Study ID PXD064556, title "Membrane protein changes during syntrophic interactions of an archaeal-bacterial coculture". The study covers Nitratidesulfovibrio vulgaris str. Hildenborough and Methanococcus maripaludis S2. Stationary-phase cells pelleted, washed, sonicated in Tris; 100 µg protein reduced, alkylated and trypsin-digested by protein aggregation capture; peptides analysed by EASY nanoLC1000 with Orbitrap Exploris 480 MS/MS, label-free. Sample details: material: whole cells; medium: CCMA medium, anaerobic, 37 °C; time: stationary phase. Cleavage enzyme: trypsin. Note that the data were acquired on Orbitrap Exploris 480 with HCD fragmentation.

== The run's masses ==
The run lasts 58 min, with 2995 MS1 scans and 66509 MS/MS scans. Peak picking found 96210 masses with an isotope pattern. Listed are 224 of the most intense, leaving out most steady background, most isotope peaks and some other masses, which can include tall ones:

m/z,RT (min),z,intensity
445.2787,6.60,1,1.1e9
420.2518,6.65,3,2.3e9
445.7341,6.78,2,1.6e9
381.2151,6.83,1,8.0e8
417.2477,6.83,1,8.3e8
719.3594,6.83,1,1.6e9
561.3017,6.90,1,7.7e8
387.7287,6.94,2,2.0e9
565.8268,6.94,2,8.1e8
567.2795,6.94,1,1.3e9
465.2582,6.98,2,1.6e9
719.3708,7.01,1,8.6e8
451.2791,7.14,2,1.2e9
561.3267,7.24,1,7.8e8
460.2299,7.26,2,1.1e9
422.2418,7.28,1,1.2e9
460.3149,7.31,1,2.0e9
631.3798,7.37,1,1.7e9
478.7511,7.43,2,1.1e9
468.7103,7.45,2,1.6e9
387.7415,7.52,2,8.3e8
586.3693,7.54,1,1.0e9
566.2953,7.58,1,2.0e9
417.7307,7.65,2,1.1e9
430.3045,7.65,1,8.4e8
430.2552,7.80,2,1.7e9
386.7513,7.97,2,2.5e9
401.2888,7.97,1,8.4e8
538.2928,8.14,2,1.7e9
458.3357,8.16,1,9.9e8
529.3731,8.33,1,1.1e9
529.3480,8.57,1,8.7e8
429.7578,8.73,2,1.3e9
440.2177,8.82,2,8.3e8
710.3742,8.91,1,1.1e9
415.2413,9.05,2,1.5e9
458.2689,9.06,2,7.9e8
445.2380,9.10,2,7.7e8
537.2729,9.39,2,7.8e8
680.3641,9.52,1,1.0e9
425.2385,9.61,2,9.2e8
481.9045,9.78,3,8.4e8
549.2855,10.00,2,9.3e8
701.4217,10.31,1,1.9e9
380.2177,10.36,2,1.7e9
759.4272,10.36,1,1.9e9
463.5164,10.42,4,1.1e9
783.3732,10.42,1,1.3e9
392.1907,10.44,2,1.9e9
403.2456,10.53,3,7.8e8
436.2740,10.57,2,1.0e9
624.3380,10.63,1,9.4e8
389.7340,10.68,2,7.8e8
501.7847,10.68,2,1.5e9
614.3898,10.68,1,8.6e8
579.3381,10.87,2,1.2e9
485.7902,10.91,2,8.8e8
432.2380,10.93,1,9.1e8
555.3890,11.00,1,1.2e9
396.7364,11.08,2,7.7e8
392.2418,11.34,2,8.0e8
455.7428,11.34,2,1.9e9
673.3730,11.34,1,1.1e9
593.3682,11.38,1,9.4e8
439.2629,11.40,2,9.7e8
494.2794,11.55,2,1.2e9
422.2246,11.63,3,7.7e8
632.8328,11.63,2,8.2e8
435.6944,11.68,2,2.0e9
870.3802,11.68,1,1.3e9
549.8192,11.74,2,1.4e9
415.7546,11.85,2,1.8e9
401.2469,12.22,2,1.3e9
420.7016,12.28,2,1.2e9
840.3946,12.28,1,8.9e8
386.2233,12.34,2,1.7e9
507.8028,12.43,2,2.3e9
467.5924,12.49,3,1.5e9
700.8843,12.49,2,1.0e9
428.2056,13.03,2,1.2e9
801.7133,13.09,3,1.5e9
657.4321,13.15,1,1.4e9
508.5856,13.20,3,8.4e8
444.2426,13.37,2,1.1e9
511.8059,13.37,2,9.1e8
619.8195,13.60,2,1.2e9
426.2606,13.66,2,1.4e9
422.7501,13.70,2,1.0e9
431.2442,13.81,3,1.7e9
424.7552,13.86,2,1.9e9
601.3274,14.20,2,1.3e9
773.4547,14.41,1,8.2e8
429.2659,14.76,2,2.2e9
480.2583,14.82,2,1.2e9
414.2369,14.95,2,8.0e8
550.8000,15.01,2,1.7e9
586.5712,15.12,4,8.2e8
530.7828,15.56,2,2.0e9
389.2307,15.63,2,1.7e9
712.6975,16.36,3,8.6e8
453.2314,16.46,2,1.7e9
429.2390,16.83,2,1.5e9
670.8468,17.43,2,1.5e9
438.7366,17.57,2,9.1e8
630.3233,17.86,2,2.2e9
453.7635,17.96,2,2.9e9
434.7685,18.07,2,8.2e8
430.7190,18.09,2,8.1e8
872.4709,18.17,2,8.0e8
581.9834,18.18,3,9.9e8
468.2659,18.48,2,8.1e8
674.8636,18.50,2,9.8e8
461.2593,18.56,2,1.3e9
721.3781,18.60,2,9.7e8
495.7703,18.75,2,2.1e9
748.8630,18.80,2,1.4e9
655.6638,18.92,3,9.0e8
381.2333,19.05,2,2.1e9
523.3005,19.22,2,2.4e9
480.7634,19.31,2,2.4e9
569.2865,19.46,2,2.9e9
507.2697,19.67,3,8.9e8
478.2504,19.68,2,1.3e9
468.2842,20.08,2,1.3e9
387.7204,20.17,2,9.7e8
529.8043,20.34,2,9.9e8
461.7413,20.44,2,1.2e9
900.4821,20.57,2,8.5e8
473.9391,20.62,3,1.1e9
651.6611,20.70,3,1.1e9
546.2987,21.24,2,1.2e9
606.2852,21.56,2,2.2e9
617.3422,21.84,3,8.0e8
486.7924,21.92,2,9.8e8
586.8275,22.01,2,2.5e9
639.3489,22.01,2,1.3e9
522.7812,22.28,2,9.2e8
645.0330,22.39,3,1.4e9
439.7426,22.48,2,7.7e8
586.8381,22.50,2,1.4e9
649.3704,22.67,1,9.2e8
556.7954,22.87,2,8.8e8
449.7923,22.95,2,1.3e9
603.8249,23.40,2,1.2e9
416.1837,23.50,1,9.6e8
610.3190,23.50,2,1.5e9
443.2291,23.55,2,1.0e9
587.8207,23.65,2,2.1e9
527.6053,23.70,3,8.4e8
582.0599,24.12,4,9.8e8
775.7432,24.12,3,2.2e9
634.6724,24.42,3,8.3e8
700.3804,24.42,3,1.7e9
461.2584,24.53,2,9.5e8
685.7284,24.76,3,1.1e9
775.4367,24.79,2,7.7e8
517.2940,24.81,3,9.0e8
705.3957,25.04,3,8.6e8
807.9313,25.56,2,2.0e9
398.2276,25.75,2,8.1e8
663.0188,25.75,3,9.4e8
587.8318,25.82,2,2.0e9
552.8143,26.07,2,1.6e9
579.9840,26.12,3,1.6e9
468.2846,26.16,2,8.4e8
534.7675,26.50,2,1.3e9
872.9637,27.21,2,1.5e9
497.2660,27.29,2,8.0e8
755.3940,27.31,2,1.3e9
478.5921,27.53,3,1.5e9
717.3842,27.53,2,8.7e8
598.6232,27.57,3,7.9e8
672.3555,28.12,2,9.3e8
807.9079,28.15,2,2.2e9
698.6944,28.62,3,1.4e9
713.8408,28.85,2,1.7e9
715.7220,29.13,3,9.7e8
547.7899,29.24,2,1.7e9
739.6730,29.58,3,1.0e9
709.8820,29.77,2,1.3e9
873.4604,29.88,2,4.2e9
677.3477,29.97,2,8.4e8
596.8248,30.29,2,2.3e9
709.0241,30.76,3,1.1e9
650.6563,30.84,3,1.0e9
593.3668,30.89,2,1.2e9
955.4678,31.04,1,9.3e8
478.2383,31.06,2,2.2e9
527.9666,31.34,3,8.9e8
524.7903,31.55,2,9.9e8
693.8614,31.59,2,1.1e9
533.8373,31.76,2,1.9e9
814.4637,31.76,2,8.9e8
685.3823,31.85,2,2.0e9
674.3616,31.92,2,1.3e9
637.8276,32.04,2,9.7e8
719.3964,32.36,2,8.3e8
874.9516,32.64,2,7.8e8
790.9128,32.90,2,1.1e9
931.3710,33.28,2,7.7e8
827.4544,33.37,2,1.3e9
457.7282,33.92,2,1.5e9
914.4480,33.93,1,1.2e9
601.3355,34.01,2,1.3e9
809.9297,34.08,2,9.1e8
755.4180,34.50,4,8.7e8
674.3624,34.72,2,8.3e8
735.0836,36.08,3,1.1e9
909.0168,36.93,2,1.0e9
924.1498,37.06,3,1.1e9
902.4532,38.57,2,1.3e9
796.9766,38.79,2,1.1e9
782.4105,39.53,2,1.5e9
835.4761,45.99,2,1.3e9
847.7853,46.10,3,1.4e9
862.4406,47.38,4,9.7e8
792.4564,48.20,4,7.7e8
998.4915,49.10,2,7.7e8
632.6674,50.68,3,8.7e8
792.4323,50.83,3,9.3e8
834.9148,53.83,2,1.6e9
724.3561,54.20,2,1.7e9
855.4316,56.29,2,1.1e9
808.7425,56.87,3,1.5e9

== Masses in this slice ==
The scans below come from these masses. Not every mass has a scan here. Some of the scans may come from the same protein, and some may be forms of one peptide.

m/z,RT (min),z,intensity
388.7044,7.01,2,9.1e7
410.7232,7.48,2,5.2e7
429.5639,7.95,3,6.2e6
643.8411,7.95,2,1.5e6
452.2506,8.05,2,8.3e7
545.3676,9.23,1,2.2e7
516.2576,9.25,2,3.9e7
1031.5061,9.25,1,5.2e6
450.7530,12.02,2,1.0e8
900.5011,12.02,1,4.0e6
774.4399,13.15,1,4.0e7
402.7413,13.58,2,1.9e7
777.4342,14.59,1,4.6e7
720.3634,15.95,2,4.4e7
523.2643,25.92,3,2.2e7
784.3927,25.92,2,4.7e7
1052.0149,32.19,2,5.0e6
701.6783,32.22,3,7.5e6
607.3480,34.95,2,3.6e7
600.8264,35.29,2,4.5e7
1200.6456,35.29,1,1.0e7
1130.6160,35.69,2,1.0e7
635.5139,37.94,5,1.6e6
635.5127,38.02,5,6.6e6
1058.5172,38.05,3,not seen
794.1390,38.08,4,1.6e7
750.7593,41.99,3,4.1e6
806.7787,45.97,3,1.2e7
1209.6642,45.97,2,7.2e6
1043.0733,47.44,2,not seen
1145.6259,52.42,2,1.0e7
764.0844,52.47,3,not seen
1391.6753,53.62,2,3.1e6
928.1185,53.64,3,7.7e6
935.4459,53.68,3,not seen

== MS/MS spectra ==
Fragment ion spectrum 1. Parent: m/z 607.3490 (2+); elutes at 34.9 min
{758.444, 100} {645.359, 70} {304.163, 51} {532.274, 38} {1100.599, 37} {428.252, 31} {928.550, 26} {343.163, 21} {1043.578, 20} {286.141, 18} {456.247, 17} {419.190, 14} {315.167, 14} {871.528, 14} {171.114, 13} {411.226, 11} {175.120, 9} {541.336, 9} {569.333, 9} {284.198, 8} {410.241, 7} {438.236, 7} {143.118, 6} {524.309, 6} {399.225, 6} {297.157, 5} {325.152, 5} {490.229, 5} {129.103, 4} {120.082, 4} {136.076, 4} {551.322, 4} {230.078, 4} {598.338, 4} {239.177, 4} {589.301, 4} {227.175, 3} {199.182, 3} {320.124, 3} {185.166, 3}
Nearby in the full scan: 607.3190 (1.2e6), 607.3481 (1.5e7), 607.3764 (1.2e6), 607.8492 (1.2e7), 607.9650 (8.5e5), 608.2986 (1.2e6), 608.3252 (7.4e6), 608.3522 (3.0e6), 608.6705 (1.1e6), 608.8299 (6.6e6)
Ranked matches: {"LGDGLLILDER": "99%"}
Interpreted peaks: 143.118 is a2 | 171.114 is b2 | 175.120 is y1 | 199.182 is internal-LL-CO | 227.175 is internal-LL | 230.078 is internal-GDG | 284.198 is internal-GLL | 286.141 is b3 | 304.163 is y2 | 315.167 is a4 | 325.152 is b4-H2O | 343.163 is b4 | 399.225 is internal-DGLL | 419.190 is y3 | 428.252 is a5 | 438.236 is b5-H2O | 456.247 is b5 | 532.274 is y4 | 541.336 is a6 | 551.322 is b6-H2O | 569.333 is b6 | 598.338 is precursor-H2O²⁺ | 645.359 is y5 | 758.444 is y6 | 871.528 is y7 | 928.550 is y8 | 1043.578 is y9 | 1100.599 is y10

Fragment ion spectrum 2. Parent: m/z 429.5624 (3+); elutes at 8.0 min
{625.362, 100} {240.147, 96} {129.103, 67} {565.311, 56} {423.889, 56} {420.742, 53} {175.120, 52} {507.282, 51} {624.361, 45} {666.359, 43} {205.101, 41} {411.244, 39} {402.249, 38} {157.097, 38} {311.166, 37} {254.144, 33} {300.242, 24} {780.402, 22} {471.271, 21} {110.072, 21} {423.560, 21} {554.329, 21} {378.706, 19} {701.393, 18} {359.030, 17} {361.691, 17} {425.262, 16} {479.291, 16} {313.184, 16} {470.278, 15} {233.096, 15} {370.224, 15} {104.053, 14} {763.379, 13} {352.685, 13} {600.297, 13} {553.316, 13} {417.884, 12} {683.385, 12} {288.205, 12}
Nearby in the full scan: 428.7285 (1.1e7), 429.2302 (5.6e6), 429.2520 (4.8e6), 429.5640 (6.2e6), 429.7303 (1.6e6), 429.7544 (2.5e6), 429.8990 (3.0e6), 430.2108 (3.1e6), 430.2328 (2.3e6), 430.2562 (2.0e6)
Ranked matches: {"VRGGHNTYNIR": "99%"}
Interpreted peaks: 110.072 is Imm-H | 175.120 is y1 | 254.144 is b5²⁺ | 288.205 is y2 | 311.166 is b6²⁺ | 352.685 is b7-H2O²⁺ | 361.691 is b7²⁺ | 370.224 is b4 | 402.249 is y3 | 423.560 is precursor-H2O³⁺ | 423.889 is precursor-NH3³⁺ | 507.282 is b5 | 565.311 is y4 | 666.359 is y5 | 763.379 is y6-NH3 | 780.402 is y6

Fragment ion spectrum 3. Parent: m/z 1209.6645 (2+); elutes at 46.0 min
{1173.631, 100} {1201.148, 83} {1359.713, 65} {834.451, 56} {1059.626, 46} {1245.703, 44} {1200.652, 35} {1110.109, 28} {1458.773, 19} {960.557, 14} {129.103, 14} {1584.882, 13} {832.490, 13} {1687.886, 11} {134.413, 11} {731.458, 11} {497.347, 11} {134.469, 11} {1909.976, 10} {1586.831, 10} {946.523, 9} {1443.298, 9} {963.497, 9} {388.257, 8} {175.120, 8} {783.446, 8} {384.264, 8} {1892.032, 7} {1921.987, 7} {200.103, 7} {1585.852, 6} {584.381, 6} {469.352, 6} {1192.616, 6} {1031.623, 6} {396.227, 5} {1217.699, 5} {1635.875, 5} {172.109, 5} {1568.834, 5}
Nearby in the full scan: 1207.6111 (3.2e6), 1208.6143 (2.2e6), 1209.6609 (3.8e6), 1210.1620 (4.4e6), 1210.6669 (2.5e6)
Ranked matches: {"KVGVLSFTQVWPLEPSQFLSR": "99%"}
Interpreted peaks: 175.120 is y1 | 384.264 is b4 | 469.352 is a5 | 497.347 is b5 | 584.381 is b6 | 832.490 is b8 | 834.451 is y7 | 960.557 is b9 | 963.497 is y8 | 1031.623 is a10 | 1059.626 is b10 | 1173.631 is y10 | 1200.652 is precursor-H2O²⁺ | 1201.148 is precursor-NH3²⁺ | 1245.703 is b11 | 1359.713 is y11 | 1458.773 is y12 | 1568.834 is y13-H2O | 1584.882 is b14 | 1586.831 is y13 | 1687.886 is y14 | 1921.987 is y16

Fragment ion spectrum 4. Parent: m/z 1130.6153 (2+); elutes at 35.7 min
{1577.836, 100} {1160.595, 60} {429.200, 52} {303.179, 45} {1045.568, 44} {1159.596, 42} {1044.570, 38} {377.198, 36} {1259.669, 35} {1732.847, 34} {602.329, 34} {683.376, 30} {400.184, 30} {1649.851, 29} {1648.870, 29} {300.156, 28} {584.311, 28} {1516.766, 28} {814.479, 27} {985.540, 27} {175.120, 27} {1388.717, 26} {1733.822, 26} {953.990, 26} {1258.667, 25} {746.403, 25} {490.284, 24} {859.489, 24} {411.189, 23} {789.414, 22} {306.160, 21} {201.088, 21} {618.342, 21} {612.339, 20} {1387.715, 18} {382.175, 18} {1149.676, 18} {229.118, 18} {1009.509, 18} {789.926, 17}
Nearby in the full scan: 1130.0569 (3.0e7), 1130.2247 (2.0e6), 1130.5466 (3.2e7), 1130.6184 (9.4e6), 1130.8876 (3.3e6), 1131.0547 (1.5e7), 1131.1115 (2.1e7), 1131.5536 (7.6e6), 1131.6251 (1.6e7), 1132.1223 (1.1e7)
Ranked matches: {"VGAGDVLAPTDDVHVLVALDQR": "90%"}
Interpreted peaks: 175.120 is y1 | 300.156 is internal-ALD | 303.179 is y2 | 382.175 is b5-H2O | 400.184 is b5 | 584.311 is y5-H2O | 602.329 is y5 | 612.339 is b7 | 683.376 is b8 | 789.414 is y14²⁺ | 814.479 is y7 | 1149.676 is y10 | 1577.836 is y14 | 1648.870 is y15

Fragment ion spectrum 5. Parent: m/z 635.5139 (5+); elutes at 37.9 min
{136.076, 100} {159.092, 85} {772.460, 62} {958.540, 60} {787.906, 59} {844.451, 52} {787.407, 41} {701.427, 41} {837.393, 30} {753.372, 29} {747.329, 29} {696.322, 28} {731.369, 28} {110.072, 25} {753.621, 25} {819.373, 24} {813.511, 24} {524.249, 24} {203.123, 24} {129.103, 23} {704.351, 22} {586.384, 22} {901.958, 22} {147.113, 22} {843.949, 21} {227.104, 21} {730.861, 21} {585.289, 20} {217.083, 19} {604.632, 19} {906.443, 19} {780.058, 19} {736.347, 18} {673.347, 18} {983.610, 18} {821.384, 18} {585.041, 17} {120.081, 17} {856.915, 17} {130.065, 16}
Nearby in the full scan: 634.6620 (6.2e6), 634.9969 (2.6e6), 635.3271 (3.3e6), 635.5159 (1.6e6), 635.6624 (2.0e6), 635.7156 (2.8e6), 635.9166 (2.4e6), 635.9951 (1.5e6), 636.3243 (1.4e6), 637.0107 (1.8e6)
Ranked matches: {"YDGRPFTPEWIVAHLTAGDSGTSHMQTAK": "90%"}
Interpreted peaks: 110.072 is Imm-H | 120.081 is Imm-F | 129.103 is y1-H2O | 136.076 is Imm-Y | 147.113 is y1 | 159.092 is Imm-W | 227.104 is internal-PE | 524.249 is y10²⁺ | 604.632 is y18³⁺ | 696.322 is y14²⁺ | 704.351 is y20³⁺ | 731.369 is b12²⁺ | 736.347 is b6 | 819.373 is b7-H2O | 821.384 is y16²⁺ | 837.393 is b7 | 856.915 is y17²⁺ | 906.443 is y18²⁺

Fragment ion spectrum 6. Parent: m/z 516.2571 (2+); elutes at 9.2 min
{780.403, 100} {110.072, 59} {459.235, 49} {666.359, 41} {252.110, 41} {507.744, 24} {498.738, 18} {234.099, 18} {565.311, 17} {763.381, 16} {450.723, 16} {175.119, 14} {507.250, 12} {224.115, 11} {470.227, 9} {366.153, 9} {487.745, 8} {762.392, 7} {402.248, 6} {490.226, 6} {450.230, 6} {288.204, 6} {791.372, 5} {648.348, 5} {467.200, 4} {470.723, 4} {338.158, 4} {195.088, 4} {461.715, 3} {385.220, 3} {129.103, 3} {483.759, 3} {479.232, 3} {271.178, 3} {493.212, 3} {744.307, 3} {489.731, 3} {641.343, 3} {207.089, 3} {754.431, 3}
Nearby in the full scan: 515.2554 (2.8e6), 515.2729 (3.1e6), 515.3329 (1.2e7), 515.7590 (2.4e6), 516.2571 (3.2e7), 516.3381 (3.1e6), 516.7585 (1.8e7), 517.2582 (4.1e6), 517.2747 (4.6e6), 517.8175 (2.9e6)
Relative to scan 2, the neutral mass is about 255.17 Da lighter. Recurring here: scan 2's y1, y2, y3, y4, y5 and y6. Shifted by that mass: scan 2's b5 to 252.110 (b3 here).
Ranked matches: {"GGHNTYNIR": "99%"}
Interpreted peaks: 110.072 is Imm-H | 175.119 is y1 | 195.088 is internal-GH | 224.115 is a3 | 252.110 is b3 | 271.178 is y2-NH3 | 288.204 is y2 | 338.158 is a4 | 366.153 is b4 | 385.220 is y3-NH3 | 402.248 is y3 | 450.230 is y7-H2O²⁺ | 450.723 is y7-NH3²⁺ | 459.235 is y7²⁺ | 467.200 is b5 | 479.232 is y8-NH3²⁺ | 487.745 is y8²⁺ | 507.250 is precursor-H2O²⁺ | 507.744 is precursor-NH3²⁺ | 565.311 is y4 | 648.348 is y5-H2O | 666.359 is y5 | 744.307 is b7 | 762.392 is y6-H2O | 763.381 is y6-NH3 | 780.403 is y6

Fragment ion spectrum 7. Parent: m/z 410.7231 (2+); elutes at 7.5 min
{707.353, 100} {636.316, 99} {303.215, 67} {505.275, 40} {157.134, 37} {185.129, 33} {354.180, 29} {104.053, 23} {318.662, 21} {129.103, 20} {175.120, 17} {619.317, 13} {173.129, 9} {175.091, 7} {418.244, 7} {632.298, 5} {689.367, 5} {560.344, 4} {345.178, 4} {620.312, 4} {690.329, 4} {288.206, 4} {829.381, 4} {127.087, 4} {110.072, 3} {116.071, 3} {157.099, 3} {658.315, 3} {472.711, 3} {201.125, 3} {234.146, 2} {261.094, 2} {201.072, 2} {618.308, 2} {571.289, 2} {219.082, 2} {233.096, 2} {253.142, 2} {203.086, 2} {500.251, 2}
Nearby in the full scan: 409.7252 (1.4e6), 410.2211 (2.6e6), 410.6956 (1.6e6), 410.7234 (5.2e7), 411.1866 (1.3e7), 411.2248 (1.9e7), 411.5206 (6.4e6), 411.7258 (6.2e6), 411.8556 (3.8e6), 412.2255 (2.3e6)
Ranked matches: {"IAMSDKR": "99%"}
Interpreted peaks: 104.053 is Imm-M | 157.134 is a2 | 175.091 is internal-AM-CO | 175.120 is y1 | 185.129 is b2 | 201.072 is internal-MS-H2O | 203.086 is internal-AM | 219.082 is internal-MS | 253.142 is y4²⁺ | 303.215 is y2 | 318.662 is y5²⁺ | 345.178 is y6-H2O²⁺ | 354.180 is y6²⁺ | 418.244 is y3 | 505.275 is y4 | 618.308 is y5-H2O | 636.316 is y5 | 690.329 is y6-NH3 | 707.353 is y6

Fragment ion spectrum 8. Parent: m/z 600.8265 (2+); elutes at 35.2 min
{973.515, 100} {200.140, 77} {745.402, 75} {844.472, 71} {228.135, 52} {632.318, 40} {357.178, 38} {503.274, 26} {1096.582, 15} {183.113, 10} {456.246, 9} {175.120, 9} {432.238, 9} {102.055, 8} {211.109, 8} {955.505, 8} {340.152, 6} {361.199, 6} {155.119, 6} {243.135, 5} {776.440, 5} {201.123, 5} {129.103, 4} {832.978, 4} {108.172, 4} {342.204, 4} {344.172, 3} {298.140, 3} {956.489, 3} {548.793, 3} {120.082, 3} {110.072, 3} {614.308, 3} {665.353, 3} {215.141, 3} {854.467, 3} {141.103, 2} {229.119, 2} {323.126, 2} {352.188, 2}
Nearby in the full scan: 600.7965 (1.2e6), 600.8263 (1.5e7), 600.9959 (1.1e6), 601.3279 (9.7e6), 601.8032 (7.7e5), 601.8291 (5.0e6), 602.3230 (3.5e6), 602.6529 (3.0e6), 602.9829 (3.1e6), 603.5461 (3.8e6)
Ranked matches: {"NLEVLEAAWR": "99%"}
Interpreted peaks: 102.055 is Imm-E | 175.120 is y1 | 200.140 is a2 | 201.123 is internal-EV-CO | 211.109 is b2-NH3 | 215.141 is internal-LE-CO | 228.135 is b2 | 229.119 is internal-EV | 243.135 is internal-LE | 340.152 is b3-NH3 | 342.204 is internal-LEV | 344.172 is y2-NH3 | 357.178 is b3 | 361.199 is y2 | 432.238 is y3 | 456.246 is b4 | 503.274 is y4 | 614.308 is y5-H2O | 632.318 is y5 | 745.402 is y6 | 844.472 is y7 | 955.505 is y8-H2O | 956.489 is y8-NH3 | 973.515 is y8

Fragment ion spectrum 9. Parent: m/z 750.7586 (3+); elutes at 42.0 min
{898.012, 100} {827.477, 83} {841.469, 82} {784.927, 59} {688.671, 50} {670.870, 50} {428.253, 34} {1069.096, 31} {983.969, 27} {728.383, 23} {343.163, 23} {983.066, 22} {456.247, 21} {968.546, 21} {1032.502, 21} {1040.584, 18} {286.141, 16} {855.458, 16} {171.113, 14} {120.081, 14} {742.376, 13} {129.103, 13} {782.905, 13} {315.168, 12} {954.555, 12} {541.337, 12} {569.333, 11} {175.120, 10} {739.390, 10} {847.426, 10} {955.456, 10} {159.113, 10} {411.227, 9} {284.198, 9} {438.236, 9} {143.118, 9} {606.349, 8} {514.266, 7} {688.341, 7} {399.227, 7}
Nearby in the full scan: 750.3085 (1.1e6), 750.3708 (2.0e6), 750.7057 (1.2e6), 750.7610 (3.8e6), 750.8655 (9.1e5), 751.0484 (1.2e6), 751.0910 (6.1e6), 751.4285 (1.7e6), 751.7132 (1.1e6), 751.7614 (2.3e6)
Against scan 1, this peptide measures about 1036.57 Da heavier. Shared peaks include scan 1's b2, b3, b4, b5, b6 and y1.
Ranked matches: {"LGDGLLILDERLDPGSLNALR": "99%"}
Interpreted peaks: 143.118 is a2 | 171.113 is b2 | 175.120 is y1 | 284.198 is internal-GLL | 286.141 is b3 | 315.168 is a4 | 343.163 is b4 | 399.227 is internal-DGLL | 428.253 is a5 | 438.236 is b5-H2O | 456.247 is b5 | 514.266 is internal-LDER | 541.337 is a6 | 569.333 is b6 | 606.349 is y11²⁺ | 670.870 is y12²⁺ | 728.383 is y13²⁺ | 784.927 is y14²⁺ | 827.477 is y8 | 841.469 is y15²⁺ | 898.012 is y16²⁺ | 954.555 is y17²⁺ | 983.066 is y18²⁺ | 1040.584 is y19²⁺ | 1069.096 is y20²⁺

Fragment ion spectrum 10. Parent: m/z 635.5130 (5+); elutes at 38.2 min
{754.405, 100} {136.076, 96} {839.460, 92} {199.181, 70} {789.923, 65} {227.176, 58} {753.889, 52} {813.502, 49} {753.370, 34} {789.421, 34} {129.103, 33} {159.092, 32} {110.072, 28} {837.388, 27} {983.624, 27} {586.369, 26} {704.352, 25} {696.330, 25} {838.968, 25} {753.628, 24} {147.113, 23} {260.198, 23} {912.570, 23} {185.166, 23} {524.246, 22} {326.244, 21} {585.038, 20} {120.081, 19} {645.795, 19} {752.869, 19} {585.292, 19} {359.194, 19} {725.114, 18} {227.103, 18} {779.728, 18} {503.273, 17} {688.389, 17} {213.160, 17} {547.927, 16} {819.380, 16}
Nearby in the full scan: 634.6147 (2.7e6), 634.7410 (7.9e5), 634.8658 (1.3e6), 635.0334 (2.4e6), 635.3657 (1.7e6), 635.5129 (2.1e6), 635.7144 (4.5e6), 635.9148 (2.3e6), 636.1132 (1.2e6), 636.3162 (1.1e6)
Same precursor as scan 5 and at about the same time. Shared peaks include scan 5's b7, y1, y10²⁺ and y20³⁺.
Ranked matches: {"YDGRPFTPEWIVAHLTAGDSGTSHMQTAK": "90%"}
Interpreted peaks: 110.072 is Imm-H | 120.081 is Imm-F | 129.103 is y1-H2O | 136.076 is Imm-Y | 147.113 is y1 | 159.092 is Imm-W | 524.246 is y10²⁺ | 547.927 is y16³⁺ | 645.795 is y13²⁺ | 704.352 is y20³⁺ | 752.869 is y15²⁺ | 753.370 is y15²⁺+i | 779.728 is y22³⁺ | 819.380 is b7-H2O | 837.388 is b7

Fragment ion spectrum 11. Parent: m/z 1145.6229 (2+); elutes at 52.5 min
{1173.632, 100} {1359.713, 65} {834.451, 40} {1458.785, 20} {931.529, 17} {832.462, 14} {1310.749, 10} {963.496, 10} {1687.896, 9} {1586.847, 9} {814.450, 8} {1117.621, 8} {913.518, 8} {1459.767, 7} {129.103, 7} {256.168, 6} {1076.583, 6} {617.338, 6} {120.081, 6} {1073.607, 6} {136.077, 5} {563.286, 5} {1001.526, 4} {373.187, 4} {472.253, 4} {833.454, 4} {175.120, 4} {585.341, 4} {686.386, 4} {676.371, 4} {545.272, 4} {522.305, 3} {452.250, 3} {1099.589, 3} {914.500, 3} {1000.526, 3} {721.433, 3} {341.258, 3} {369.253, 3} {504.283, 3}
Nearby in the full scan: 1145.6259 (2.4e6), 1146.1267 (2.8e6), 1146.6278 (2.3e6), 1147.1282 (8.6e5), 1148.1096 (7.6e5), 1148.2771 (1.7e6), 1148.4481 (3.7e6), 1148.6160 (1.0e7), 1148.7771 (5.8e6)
Compared with scan 3, the neutral mass is about 128.08 Da lighter. Recurring here: scan 3's y1, y7, y8, y10, y11, y12, y13 and y14. Shifted by that mass: that scan's b9 to 832.462 (b8 here), b10 to 931.529 (b9 here), b11 to 1117.621 (b10 here).
Ranked matches: {"VGVLSFTQVWPLEPSQFLSR": "99%"}
Interpreted peaks: 120.081 is Imm-F | 129.103 is a2 | 175.120 is y1 | 256.168 is b3 | 341.258 is a4 | 369.253 is b4 | 522.305 is y4 | 585.341 is b6-H2O | 686.386 is b7-H2O | 814.450 is b8-H2O | 832.462 is b8 | 834.451 is y7 | 913.518 is b9-H2O | 914.500 is b9-NH3 | 931.529 is b9 | 963.496 is y8 | 1076.583 is y9 | 1099.589 is b10-H2O | 1117.621 is b10 | 1173.632 is y10 | 1359.713 is y11 | 1458.785 is y12 | 1586.847 is y13 | 1687.896 is y14

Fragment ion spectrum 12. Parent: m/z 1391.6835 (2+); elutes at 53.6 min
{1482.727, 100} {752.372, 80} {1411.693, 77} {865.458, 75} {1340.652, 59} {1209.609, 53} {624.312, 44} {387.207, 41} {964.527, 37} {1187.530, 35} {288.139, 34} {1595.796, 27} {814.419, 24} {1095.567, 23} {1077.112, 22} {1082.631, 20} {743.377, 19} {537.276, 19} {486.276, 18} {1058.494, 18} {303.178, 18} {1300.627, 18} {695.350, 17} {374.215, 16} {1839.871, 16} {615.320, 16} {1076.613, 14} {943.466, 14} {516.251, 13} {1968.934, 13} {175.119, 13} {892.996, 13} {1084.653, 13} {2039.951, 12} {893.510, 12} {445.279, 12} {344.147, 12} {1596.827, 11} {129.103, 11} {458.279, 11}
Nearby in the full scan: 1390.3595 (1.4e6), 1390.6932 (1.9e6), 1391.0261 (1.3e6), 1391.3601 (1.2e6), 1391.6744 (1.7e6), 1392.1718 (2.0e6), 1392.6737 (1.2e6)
Ranked matches: {"MGVVVEQAEDEIAAMNMVLGASYAGAR": "90%"}
Interpreted peaks: 175.119 is y1 | 288.139 is b3 | 303.178 is y3 | 374.215 is y4 | 387.207 is b4 | 458.279 is a5 | 486.276 is b5 | 537.276 is y5 | 615.320 is b6 | 624.312 is y6 | 695.350 is y7 | 743.377 is b7 | 752.372 is y8 | 814.419 is b8 | 865.458 is y9 | 943.466 is b9 | 964.527 is y10 | 1058.494 is b10 | 1095.567 is y11 | 1187.530 is b11 | 1209.609 is y12 | 1300.627 is b12 | 1340.652 is y13 | 1411.693 is y14 | 1482.727 is y15 | 1595.796 is y16 | 1839.871 is y18 | 1968.934 is y19 | 2039.951 is y20

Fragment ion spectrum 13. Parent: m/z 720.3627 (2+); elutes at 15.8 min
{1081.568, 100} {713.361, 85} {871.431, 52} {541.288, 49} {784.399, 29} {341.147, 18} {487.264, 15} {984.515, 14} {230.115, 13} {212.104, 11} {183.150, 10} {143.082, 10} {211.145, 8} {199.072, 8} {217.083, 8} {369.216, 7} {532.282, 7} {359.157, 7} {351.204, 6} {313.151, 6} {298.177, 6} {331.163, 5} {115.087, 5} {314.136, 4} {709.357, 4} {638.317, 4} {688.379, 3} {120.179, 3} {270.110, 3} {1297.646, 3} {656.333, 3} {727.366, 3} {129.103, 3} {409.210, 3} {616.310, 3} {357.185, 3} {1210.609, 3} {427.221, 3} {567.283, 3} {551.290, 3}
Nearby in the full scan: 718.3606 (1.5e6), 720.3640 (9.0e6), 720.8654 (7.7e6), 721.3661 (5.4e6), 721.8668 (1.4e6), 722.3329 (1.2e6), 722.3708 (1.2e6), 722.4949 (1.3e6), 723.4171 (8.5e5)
Ranked matches: {"AASEPLSAPEGPTGR": "99%"}
Interpreted peaks: 115.087 is a2 | 143.082 is b2 | 183.150 is internal-PL-CO | 199.072 is internal-SE-H2O | 211.145 is internal-PL | 212.104 is b3-H2O | 217.083 is internal-SE | 230.115 is b3 | 298.177 is internal-PLS | 313.151 is internal-GPTG | 314.136 is internal-SEP | 331.163 is a4 | 341.147 is b4-H2O | 357.185 is y7²⁺ | 359.157 is b4 | 369.216 is internal-PLSA | 427.221 is internal-SEPL | 487.264 is y5 | 532.282 is y11-H2O²⁺ | 541.288 is y11²⁺ | 551.290 is b6-H2O | 616.310 is y6 | 638.317 is b7-H2O | 656.333 is b7 | 709.357 is b8-H2O | 713.361 is y7 | 727.366 is b8 | 784.399 is y8 | 871.431 is y9 | 984.515 is y10 | 1081.568 is y11 | 1210.609 is y12 | 1297.646 is y13

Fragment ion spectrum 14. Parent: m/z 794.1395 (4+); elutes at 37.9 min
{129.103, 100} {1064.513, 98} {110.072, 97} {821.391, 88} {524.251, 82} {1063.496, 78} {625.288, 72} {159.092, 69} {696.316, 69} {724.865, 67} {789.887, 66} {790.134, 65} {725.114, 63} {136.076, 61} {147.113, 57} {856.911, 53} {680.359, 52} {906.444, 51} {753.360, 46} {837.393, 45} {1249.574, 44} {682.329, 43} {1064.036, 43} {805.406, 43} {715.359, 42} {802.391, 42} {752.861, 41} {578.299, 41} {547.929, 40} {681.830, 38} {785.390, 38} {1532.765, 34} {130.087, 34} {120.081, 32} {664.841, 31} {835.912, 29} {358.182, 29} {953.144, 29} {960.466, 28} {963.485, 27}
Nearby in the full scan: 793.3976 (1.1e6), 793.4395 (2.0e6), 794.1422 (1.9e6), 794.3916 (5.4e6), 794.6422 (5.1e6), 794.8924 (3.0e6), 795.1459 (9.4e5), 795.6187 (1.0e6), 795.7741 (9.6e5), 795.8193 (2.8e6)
Same neutral mass as scan 10, in a different charge state and at about the same time. Shared peaks include scan 10's b7, y1, y10²⁺, y15²⁺ and y16³⁺.
Ranked matches: {"YDGRPFTPEWIVAHLTAGDSGTSHMQTAK": "99%"}
Interpreted peaks: 110.072 is Imm-H | 120.081 is Imm-F | 129.103 is y1-H2O | 130.087 is y1-NH3 | 136.076 is Imm-Y | 147.113 is y1 | 159.092 is Imm-W | 358.182 is y6²⁺ | 524.251 is y10²⁺ | 547.929 is y16³⁺ | 578.299 is y5 | 625.288 is b10²⁺ | 681.830 is b11²⁺ | 682.329 is b11²⁺+i | 696.316 is y14²⁺ | 715.359 is y6 | 752.861 is y15²⁺ | 753.360 is y15²⁺+i | 789.887 is precursor-NH3⁴⁺ | 790.134 is precursor-NH3⁴⁺+i | 802.391 is y7 | 821.391 is y16²⁺ | 837.393 is b7 | 856.911 is y17²⁺ | 906.444 is y18²⁺ | 960.466 is y9 | 1063.496 is b9 | 1249.574 is b10 | 1532.765 is b13

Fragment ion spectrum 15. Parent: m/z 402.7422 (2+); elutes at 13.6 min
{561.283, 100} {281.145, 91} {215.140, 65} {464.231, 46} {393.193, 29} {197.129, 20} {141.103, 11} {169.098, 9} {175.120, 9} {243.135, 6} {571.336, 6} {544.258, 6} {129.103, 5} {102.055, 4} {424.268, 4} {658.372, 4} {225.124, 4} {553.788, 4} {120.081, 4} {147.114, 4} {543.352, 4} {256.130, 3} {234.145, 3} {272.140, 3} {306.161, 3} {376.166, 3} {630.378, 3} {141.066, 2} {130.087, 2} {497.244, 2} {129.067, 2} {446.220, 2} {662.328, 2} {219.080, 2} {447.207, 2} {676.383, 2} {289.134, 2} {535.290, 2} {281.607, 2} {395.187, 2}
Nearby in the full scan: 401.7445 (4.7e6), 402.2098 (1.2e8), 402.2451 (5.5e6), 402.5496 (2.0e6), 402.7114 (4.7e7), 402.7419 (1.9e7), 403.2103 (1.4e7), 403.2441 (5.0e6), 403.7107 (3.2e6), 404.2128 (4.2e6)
Ranked matches: {"RIPGFSK": "90%"}
Interpreted peaks: 120.081 is Imm-F | 129.103 is y1-H2O | 130.087 is y1-NH3 | 147.114 is y1 | 234.145 is y2 | 424.268 is b4 | 535.290 is y5 | 571.336 is b5 | 630.378 is a6 | 658.372 is b6

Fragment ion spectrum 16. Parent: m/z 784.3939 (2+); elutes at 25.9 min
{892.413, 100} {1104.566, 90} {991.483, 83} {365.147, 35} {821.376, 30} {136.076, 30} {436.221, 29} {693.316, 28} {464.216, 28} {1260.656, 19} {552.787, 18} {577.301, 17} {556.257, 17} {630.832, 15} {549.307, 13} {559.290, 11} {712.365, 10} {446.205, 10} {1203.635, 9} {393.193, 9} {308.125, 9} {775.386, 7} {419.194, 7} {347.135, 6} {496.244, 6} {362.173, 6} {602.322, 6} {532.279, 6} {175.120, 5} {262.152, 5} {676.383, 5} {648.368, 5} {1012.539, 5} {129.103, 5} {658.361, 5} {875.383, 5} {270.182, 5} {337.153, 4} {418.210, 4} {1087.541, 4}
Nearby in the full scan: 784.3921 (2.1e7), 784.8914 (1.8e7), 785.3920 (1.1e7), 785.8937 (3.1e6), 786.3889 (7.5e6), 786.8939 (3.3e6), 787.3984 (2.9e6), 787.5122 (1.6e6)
Ranked matches: {"SGYGVLVAQHYMSR": "99%"}
Interpreted peaks: 136.076 is Imm-Y | 175.120 is y1 | 262.152 is y2 | 270.182 is internal-GVL | 308.125 is b3 | 337.153 is a4 | 347.135 is b4-H2O | 365.147 is b4 | 393.193 is y3 | 436.221 is a5 | 446.205 is b5-H2O | 464.216 is b5 | 496.244 is y8²⁺ | 549.307 is a6 | 552.787 is y9²⁺ | 556.257 is y4 | 559.290 is b6-H2O | 577.301 is b6 | 602.322 is y10²⁺ | 630.832 is y11²⁺ | 658.361 is b7-H2O | 693.316 is y5 | 712.365 is y12²⁺ | 775.386 is precursor-H2O²⁺ | 821.376 is y6 | 875.383 is y7-NH3 | 892.413 is y7 | 991.483 is y8 | 1087.541 is y9-NH3 | 1104.566 is y9 | 1203.635 is y10 | 1260.656 is y11

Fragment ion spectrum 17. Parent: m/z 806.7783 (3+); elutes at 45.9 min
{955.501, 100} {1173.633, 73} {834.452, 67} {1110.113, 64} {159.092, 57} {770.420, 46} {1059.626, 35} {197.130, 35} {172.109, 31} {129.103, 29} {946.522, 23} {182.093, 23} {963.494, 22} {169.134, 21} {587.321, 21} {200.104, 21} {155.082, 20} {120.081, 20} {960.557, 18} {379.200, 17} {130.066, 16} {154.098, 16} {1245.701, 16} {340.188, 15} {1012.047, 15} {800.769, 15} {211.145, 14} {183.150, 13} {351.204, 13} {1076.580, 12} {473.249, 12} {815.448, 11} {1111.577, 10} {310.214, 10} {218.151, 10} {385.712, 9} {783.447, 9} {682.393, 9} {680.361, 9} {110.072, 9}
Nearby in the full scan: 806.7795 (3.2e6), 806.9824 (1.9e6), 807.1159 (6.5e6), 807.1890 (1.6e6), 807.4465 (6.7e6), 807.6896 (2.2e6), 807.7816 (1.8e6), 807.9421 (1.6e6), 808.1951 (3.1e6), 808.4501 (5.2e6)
Same neutral mass as scan 3, at another charge and at about the same time. The peaks in common include scan 3's b9, b10, b11, y7, y8 and y10.
Ranked matches: {"KVGVLSFTQVWPLEPSQFLSR": "90%"}
Interpreted peaks: 120.081 is Imm-F | 159.092 is Imm-W | 211.145 is b2-NH3 | 340.188 is internal-PLE | 473.249 is y8-H2O²⁺ | 587.321 is y10²⁺ | 680.361 is y11²⁺ | 834.452 is y7 | 960.557 is b9 | 963.494 is y8 | 1059.626 is b10 | 1076.580 is y9 | 1173.633 is y10 | 1245.701 is b11

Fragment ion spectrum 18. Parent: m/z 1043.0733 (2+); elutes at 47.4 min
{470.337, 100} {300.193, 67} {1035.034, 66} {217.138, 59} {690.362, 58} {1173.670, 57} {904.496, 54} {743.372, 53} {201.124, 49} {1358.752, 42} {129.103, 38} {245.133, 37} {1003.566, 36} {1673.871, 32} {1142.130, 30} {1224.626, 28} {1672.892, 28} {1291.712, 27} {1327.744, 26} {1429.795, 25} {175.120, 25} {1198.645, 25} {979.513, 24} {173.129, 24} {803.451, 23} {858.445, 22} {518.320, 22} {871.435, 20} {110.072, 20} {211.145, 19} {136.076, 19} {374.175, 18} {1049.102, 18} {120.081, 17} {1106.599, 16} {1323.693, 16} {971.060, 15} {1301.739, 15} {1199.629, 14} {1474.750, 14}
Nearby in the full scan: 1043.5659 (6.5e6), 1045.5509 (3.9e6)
Ranked matches: {"SIVIGGEAGQGLVTIGDMLVR": "99%"}
Interpreted peaks: 173.129 is a2 | 175.120 is y1 | 201.124 is b2 | 217.138 is internal-ML-CO | 245.133 is internal-ML | 300.193 is b3 | 518.320 is y4 | 690.362 is y6 | 803.451 is y7 | 904.496 is y8 | 1003.566 is y9 | 1173.670 is y11 | 1301.739 is y12 | 1358.752 is y13 | 1429.795 is y14 | 1672.892 is y17

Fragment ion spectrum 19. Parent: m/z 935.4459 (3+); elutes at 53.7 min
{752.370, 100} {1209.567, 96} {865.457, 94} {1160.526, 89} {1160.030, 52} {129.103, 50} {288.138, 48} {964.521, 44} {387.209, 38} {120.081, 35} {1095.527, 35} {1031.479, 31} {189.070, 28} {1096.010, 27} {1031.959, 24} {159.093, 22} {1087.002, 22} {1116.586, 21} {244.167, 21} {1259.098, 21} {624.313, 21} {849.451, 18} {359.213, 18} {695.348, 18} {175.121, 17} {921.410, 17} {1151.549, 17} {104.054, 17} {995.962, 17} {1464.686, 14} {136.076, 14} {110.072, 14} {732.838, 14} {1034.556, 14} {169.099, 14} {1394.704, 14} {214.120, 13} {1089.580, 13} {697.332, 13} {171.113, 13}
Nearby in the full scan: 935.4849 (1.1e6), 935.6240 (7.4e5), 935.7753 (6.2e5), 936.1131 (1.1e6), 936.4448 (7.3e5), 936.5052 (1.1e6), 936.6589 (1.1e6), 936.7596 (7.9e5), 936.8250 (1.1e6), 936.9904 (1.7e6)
Compared with scan 12, this peptide measures about 21.96 Da heavier. The peaks in common include that scan's b3, b4, y1, y6, y7, y8, y9 and y10.
Ranked matches: {"MGVVVEQAEDEIAAMNMVLGASYAGAR + a sodium ion in place of a proton (+21.982 Da) (site open)": "90%"}
Interpreted peaks: 104.054 is Imm-M | 136.076 is Imm-Y | 171.113 is internal-LG | 175.121 is y1 | 189.070 is b2 | 288.138 is b3 | 359.213 is a4 | 387.209 is b4 | 624.313 is y6 | 695.348 is y7 | 697.332 is y14-H2O²⁺ | 752.370 is y8 | 865.457 is y9 | 964.521 is y10 | 995.962 is y19²⁺ | 1031.479 is y20²⁺ | 1087.002 is y21-NH3²⁺ | 1095.527 is y21²⁺ | 1160.030 is y22²⁺ | 1160.526 is y22²⁺+i | 1209.567 is y23²⁺ | 1259.098 is y24²⁺ | 1464.686 is b14

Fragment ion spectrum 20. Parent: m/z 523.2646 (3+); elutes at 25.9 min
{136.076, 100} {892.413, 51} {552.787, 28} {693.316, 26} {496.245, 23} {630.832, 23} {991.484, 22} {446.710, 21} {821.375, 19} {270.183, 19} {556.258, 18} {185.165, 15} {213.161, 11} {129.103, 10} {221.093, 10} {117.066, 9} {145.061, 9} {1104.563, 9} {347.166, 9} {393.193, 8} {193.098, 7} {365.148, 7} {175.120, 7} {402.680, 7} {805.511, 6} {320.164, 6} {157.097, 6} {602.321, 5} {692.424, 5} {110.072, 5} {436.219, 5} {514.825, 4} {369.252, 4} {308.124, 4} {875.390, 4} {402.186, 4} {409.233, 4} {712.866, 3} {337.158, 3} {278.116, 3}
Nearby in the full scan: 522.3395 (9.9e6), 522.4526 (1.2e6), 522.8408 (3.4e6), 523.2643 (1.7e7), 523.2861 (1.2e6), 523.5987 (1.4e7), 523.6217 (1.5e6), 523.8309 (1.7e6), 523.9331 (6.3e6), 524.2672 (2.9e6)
Same neutral mass as scan 16, in a different charge state and at about the same time. The peaks in common include that scan's y6, y7, y8, y8²⁺, y9, y9²⁺, y10²⁺ and y11²⁺.
Ranked matches: {"SGYGVLVAQHYMSR": "99%"}
Interpreted peaks: 110.072 is Imm-H | 117.066 is a2 | 129.103 is internal-GV-CO | 136.076 is Imm-Y | 145.061 is b2 | 157.097 is internal-GV | 175.120 is y1 | 185.165 is internal-VL-CO | 193.098 is internal-GY-CO | 213.161 is internal-VL | 221.093 is internal-GY | 270.183 is internal-GVL | 278.116 is internal-GYG | 308.124 is b3 | 320.164 is internal-YGV | 347.166 is y5²⁺ | 365.148 is b4 | 369.252 is internal-GVLV | 393.193 is y3 | 402.186 is y6-H2O²⁺ | 402.680 is y6-NH3²⁺ | 446.710 is y7²⁺ | 496.245 is y8²⁺ | 552.787 is y9²⁺ | 556.258 is y4 | 602.321 is y10²⁺ | 630.832 is y11²⁺ | 693.316 is y5 | 821.375 is y6 | 875.390 is y7-NH3 | 892.413 is y7 | 991.484 is y8 | 1104.563 is y9

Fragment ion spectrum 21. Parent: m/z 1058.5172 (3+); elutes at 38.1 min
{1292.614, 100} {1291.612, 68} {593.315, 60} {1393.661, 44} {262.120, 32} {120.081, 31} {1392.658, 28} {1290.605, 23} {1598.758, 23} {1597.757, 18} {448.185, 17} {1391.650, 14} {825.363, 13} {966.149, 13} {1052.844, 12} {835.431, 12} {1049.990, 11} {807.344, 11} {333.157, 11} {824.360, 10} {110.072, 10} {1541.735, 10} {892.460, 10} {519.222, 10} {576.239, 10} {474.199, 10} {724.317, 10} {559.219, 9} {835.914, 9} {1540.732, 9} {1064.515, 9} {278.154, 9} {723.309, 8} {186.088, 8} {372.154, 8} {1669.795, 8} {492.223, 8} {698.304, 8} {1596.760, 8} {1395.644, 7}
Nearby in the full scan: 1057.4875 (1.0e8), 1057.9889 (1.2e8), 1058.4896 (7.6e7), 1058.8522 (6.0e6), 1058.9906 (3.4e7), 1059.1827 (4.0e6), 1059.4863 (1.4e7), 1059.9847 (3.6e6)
Ranked matches: {"YDGRPFTPEWIVAHLTAGDSGTSHMQTAK": "60%", "none of these": "40%"}
Interpreted peaks: 110.072 is Imm-H | 120.081 is Imm-F | 492.223 is b4 | 1052.844 is precursor-NH3³⁺ | 1391.650 is y14 | 1669.795 is b14

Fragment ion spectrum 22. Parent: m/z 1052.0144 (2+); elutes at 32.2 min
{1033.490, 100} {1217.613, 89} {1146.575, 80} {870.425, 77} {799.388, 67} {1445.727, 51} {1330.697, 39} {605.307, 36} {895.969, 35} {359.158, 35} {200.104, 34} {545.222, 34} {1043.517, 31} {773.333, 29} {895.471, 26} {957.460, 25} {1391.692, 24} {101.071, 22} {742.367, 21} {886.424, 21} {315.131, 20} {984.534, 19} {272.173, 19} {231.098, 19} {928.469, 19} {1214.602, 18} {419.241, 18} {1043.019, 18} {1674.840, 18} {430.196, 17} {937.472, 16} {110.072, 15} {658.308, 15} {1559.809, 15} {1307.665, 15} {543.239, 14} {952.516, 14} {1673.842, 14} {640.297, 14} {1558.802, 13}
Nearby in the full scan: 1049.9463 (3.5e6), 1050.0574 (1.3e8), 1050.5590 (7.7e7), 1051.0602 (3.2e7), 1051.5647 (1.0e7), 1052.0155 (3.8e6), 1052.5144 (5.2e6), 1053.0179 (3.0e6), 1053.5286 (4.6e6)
Ranked matches: {"TEQADLDLALYAGHGEFPR": "99%"}
Interpreted peaks: 101.071 is Imm-Q | 110.072 is Imm-H | 200.104 is internal-QA | 231.098 is b2 | 272.173 is y2 | 315.131 is internal-QAD | 359.158 is b3 | 419.241 is y3 | 430.196 is b4 | 545.222 is b5 | 605.307 is y5 | 640.297 is b6-H2O | 658.308 is b6 | 742.367 is y6 | 773.333 is b7 | 799.388 is y7 | 870.425 is y8 | 886.424 is b8 | 957.460 is b9 | 1033.490 is y9 | 1043.019 is precursor-H2O²⁺ | 1043.517 is precursor-H2O²⁺+i | 1146.575 is y10 | 1217.613 is y11 | 1330.697 is y12 | 1445.727 is y13 | 1558.802 is y14 | 1559.809 is y14+i | 1673.842 is y15 | 1674.840 is y15+i

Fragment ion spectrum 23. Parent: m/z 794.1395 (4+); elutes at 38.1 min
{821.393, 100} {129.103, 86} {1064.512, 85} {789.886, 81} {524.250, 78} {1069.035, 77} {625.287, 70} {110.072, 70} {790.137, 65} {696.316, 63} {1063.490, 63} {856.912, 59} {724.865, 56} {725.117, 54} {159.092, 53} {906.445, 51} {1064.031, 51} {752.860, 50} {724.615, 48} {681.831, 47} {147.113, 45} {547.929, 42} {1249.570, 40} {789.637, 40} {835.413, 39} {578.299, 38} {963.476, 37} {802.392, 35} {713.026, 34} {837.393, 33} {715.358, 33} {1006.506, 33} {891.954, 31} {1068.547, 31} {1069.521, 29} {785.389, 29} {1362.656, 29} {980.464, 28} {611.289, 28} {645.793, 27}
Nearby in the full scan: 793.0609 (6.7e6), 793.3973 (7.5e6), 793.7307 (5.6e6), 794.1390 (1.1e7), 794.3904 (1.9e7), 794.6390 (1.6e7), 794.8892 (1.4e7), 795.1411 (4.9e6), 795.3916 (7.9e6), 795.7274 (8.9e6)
The same precursor as scan 14 and at about the same time. Shared peaks include that scan's y7, y10²⁺, y14²⁺, y15²⁺, y16²⁺, y16³⁺, y17²⁺ and y18²⁺.
Ranked matches: {"YDGRPFTPEWIVAHLTAGDSGTSHMQTAK": "99%"}
Interpreted peaks: 110.072 is Imm-H | 129.103 is y1-H2O | 147.113 is y1 | 159.092 is Imm-W | 524.250 is y10²⁺ | 547.929 is y16³⁺ | 578.299 is y5 | 625.287 is b10²⁺ | 645.793 is y13²⁺ | 681.831 is b11²⁺ | 696.316 is y14²⁺ | 715.358 is y6 | 724.615 is y27⁴⁺ | 724.865 is y27⁴⁺+i | 725.117 is y27⁴⁺+2i | 752.860 is y15²⁺ | 789.637 is precursor-H2O⁴⁺ | 789.886 is precursor-NH3⁴⁺ | 790.137 is precursor-NH3⁴⁺+i | 802.392 is y7 | 821.393 is y16²⁺ | 835.413 is b14²⁺ | 837.393 is b7 | 856.912 is y17²⁺ | 891.954 is b15²⁺ | 906.445 is y18²⁺ | 1006.506 is b18²⁺ | 1063.490 is b9 | 1064.031 is b19²⁺ | 1249.570 is b10 | 1362.656 is b11

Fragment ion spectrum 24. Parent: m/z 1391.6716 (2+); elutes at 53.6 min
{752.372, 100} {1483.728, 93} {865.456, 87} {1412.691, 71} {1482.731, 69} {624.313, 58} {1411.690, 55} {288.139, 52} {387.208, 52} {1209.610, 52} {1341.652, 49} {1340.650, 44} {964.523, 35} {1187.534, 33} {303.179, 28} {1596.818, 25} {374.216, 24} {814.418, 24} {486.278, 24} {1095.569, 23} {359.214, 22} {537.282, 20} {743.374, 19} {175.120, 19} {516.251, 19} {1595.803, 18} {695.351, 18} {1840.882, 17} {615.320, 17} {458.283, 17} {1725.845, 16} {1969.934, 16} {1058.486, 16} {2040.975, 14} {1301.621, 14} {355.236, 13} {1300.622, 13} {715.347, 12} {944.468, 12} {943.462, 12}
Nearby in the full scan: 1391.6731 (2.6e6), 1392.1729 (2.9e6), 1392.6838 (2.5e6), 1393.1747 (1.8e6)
The same precursor as scan 12 and at about the same time. Shared peaks include that scan's y9, y10, y11, y12, y13, y14, y15 and y16.
Ranked matches: {"MGVVVEQAEDEIAAMNMVLGASYAGAR": "99%"}
Interpreted peaks: 175.120 is y1 | 288.139 is b3 | 303.179 is y3 | 355.236 is internal-GVVV | 359.214 is a4 | 374.216 is y4 | 387.208 is b4 | 458.283 is a5 | 486.278 is b5 | 537.282 is y5 | 615.320 is b6 | 624.313 is y6 | 695.351 is y7 | 743.374 is b7 | 752.372 is y8 | 814.418 is b8 | 865.456 is y9 | 943.462 is b9 | 944.468 is b9+i | 964.523 is y10 | 1058.486 is b10 | 1095.569 is y11 | 1187.534 is b11 | 1209.610 is y12 | 1300.622 is b12 | 1301.621 is b12+i | 1340.650 is y13 | 1341.652 is y13+i | 1411.690 is y14 | 1412.691 is y14+i | 1482.731 is y15 | 1483.728 is y15+i | 1595.803 is y16 | 1596.818 is y16+i

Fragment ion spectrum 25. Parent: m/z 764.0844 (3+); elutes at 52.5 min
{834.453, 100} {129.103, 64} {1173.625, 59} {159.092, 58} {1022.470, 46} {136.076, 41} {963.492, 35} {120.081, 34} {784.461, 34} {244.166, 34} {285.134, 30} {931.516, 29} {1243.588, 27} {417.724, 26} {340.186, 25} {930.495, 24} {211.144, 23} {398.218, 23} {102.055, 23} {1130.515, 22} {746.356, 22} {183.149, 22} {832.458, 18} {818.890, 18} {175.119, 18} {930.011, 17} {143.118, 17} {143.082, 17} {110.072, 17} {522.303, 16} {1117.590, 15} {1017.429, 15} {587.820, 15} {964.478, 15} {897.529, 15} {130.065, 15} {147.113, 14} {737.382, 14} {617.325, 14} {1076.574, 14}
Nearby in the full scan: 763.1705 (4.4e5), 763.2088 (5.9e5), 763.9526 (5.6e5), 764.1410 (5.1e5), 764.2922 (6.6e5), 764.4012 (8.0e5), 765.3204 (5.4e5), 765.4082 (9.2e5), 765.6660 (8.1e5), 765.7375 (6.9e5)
Same neutral mass as scan 11, in a different charge state and at about the same time. The peaks in common include that scan's b8, b9, y1, y4, y7, y8, y9 and y10.
Ranked matches: {"VGVLSFTQVWPLEPSQFLSR": "90%"}
Interpreted peaks: 102.055 is Imm-E | 120.081 is Imm-F | 129.103 is a2 | 159.092 is Imm-W | 175.119 is y1 | 183.149 is internal-PL-CO | 211.144 is internal-PL | 340.186 is internal-PLE | 417.724 is y7²⁺ | 522.303 is y4 | 737.382 is y6 | 832.458 is b8 | 834.453 is y7 | 931.516 is b9 | 963.492 is y8 | 1076.574 is y9 | 1117.590 is b10 | 1173.625 is y10

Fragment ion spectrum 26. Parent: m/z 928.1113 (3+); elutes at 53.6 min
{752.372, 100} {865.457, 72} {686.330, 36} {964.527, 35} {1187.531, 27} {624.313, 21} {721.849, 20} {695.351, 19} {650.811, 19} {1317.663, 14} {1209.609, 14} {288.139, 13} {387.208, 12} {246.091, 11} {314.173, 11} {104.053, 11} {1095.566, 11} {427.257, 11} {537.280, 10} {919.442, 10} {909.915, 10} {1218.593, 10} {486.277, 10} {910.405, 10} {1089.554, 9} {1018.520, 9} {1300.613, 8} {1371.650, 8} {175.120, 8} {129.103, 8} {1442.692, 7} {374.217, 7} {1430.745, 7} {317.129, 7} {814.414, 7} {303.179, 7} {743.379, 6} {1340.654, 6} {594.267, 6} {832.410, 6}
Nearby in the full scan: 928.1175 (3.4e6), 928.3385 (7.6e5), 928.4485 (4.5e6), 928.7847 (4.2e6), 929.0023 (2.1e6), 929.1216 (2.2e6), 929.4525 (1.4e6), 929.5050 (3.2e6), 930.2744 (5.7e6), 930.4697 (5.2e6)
The same neutral mass as scan 24, at another charge and at about the same time. Shared peaks include scan 24's y6, y7, y8, y9, y10, y11, y12 and y13.
Ranked matches: {"MGVVVEQAEDEIAAMNMVLGASYAGAR": "90%"}
Interpreted peaks: 104.053 is Imm-M | 175.120 is y1 | 246.091 is internal-MN | 288.139 is b3 | 303.179 is y3 | 317.129 is internal-AMN | 374.217 is y4 | 387.208 is b4 | 486.277 is b5 | 537.280 is y5 | 624.313 is y6 | 695.351 is y7 | 743.379 is b7 | 752.372 is y8 | 814.414 is b8 | 865.457 is y9 | 964.527 is y10 | 1095.566 is y11 | 1187.531 is b11 | 1209.609 is y12 | 1300.613 is b12 | 1340.654 is y13 | 1371.650 is b13 | 1442.692 is b14
Probably mixed in: LAEIIVEAVSAVVDDEGK, charge 2, m/z 929.00; its peaks: 314.173 is b3 | 427.257 is b4 | 832.410 is y8 | 919.442 is y9 | 1089.554 is y11 | 1218.593 is y12 | 1317.663 is y13 | 1430.745 is y14

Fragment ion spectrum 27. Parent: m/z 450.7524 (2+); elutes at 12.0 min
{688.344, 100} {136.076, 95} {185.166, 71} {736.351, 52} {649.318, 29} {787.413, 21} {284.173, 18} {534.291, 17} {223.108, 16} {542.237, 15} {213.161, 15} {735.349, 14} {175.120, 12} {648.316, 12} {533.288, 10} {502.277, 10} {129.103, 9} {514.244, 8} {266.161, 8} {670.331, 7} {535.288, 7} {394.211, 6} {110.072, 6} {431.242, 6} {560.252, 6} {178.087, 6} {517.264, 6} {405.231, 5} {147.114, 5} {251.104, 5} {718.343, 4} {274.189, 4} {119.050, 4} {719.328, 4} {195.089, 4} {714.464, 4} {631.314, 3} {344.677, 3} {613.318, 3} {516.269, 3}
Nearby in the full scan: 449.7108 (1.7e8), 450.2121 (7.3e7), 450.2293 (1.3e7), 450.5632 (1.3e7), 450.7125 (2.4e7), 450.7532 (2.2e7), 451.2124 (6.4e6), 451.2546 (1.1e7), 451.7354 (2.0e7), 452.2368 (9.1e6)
Ranked matches: {"LVGEAFHK": "99%"}
Interpreted peaks: 110.072 is Imm-H | 129.103 is y1-H2O | 147.114 is y1 | 185.166 is a2 | 213.161 is b2 | 266.161 is y2-H2O | 284.173 is y2 | 344.677 is y6²⁺ | 394.211 is y7²⁺ | 431.242 is y3 | 502.277 is y4 | 613.318 is y5-H2O | 670.331 is y6-H2O | 688.344 is y6 | 787.413 is y7
Probably mixed in: YSDQMVR, charge 2, m/z 449.71; its peaks: 175.120 is y1 | 251.104 is b2 | 274.189 is y2 | 405.231 is y3 | 533.288 is y4 | 648.316 is y5 | 735.349 is y6

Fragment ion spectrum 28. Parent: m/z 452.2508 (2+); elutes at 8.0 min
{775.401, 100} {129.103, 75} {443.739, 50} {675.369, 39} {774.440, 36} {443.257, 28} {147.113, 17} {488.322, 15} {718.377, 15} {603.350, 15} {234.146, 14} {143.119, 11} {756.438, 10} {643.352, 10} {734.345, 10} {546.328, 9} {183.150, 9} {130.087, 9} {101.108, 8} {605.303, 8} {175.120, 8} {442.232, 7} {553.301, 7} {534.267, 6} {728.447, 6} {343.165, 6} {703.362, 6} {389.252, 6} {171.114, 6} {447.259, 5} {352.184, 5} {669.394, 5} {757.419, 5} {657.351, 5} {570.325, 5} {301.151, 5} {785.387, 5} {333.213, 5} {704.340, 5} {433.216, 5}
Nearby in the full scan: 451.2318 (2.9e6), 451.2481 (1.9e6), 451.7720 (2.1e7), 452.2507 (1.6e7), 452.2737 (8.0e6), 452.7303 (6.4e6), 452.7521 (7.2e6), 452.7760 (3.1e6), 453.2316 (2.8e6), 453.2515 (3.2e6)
Ranked matches: {"KGDDVITR": "99%"}
Interpreted peaks: 101.108 is a1 | 175.120 is y1 | 301.151 is b3 | 389.252 is y3 | 443.739 is precursor-NH3²⁺ | 488.322 is y4 | 603.350 is y5 | 718.377 is y6 | 775.401 is y7
Probably mixed in: KVEVNVSK, charge 2, m/z 451.77; its peaks: 147.113 is y1 | 234.146 is y2 | 333.213 is y3 | 447.259 is y4 | 546.328 is y5 | 570.325 is b5 | 669.394 is b6 | 675.369 is y6 | 774.440 is y7

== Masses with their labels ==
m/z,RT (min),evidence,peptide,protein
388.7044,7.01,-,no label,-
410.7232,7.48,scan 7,IAMSDKR,porA
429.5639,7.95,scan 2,VRGGHNTYNIR,porA
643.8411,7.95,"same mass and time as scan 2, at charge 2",VRGGHNTYNIR,porA
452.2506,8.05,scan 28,KGDDVITR,porA
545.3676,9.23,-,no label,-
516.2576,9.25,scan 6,GGHNTYNIR,porA
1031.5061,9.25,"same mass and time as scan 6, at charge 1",GGHNTYNIR,porA
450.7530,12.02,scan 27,LVGEAFHK,porA
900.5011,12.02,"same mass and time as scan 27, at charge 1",LVGEAFHK,porA
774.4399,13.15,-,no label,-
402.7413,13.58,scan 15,RIPGFSK,porA
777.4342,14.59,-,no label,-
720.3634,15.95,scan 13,AASEPLSAPEGPTGR,porA
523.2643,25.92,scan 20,SGYGVLVAQHYMSR,porA
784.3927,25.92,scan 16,SGYGVLVAQHYMSR,porA
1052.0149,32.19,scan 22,TEQADLDLALYAGHGEFPR,porA
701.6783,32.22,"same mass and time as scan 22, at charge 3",TEQADLDLALYAGHGEFPR,porA
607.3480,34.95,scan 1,LGDGLLILDER,porA
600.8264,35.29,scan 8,NLEVLEAAWR,porA
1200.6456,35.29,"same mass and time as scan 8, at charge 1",NLEVLEAAWR,porA
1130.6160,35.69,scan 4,VGAGDVLAPTDDVHVLVALDQR,porA
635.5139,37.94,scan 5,YDGRPFTPEWIVAHLTAGDSGTSHMQTAK,porA
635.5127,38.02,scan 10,YDGRPFTPEWIVAHLTAGDSGTSHMQTAK,porA
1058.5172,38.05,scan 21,YDGRPFTPEWIVAHLTAGDSGTSHMQTAK (uncertain),"porA, if the peptide is right"
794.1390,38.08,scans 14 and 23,YDGRPFTPEWIVAHLTAGDSGTSHMQTAK,porA
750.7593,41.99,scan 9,LGDGLLILDERLDPGSLNALR,porA
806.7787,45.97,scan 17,KVGVLSFTQVWPLEPSQFLSR,porA
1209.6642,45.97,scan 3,KVGVLSFTQVWPLEPSQFLSR,porA
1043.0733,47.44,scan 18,SIVIGGEAGQGLVTIGDMLVR,porA
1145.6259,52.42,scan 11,VGVLSFTQVWPLEPSQFLSR,porA
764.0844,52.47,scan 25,VGVLSFTQVWPLEPSQFLSR,porA
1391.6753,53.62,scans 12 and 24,MGVVVEQAEDEIAAMNMVLGASYAGAR,porA
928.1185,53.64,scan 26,MGVVVEQAEDEIAAMNMVLGASYAGAR,porA
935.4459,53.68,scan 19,"MGVVVEQAEDEIAAMNMVLGASYAGAR, carrying a sodium ion in place of a proton (+21.982 Da) at an undetermined site",porA

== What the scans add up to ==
- Scans 1, 2, 3, 4, 5, 6, 7, 8, 9, 10, 11, 12, 13, 14, 15, 16, 17, 18, 19, 20, 22, 23, 24, 25, 26, 27 and 28: 18 peptides of Pyruvate ferredoxin oxidoreductase, alpha subunit (porA, Q72BR5, Nitratidesulfovibrio vulgaris). These scans cover residues 7-27, 32-78, 87-107, 142-167, 174-188, 231-257, 302-320, 405-411, 435-441, 490-510 and 546-574 of its 578 residues. Scan 21 may belong here too.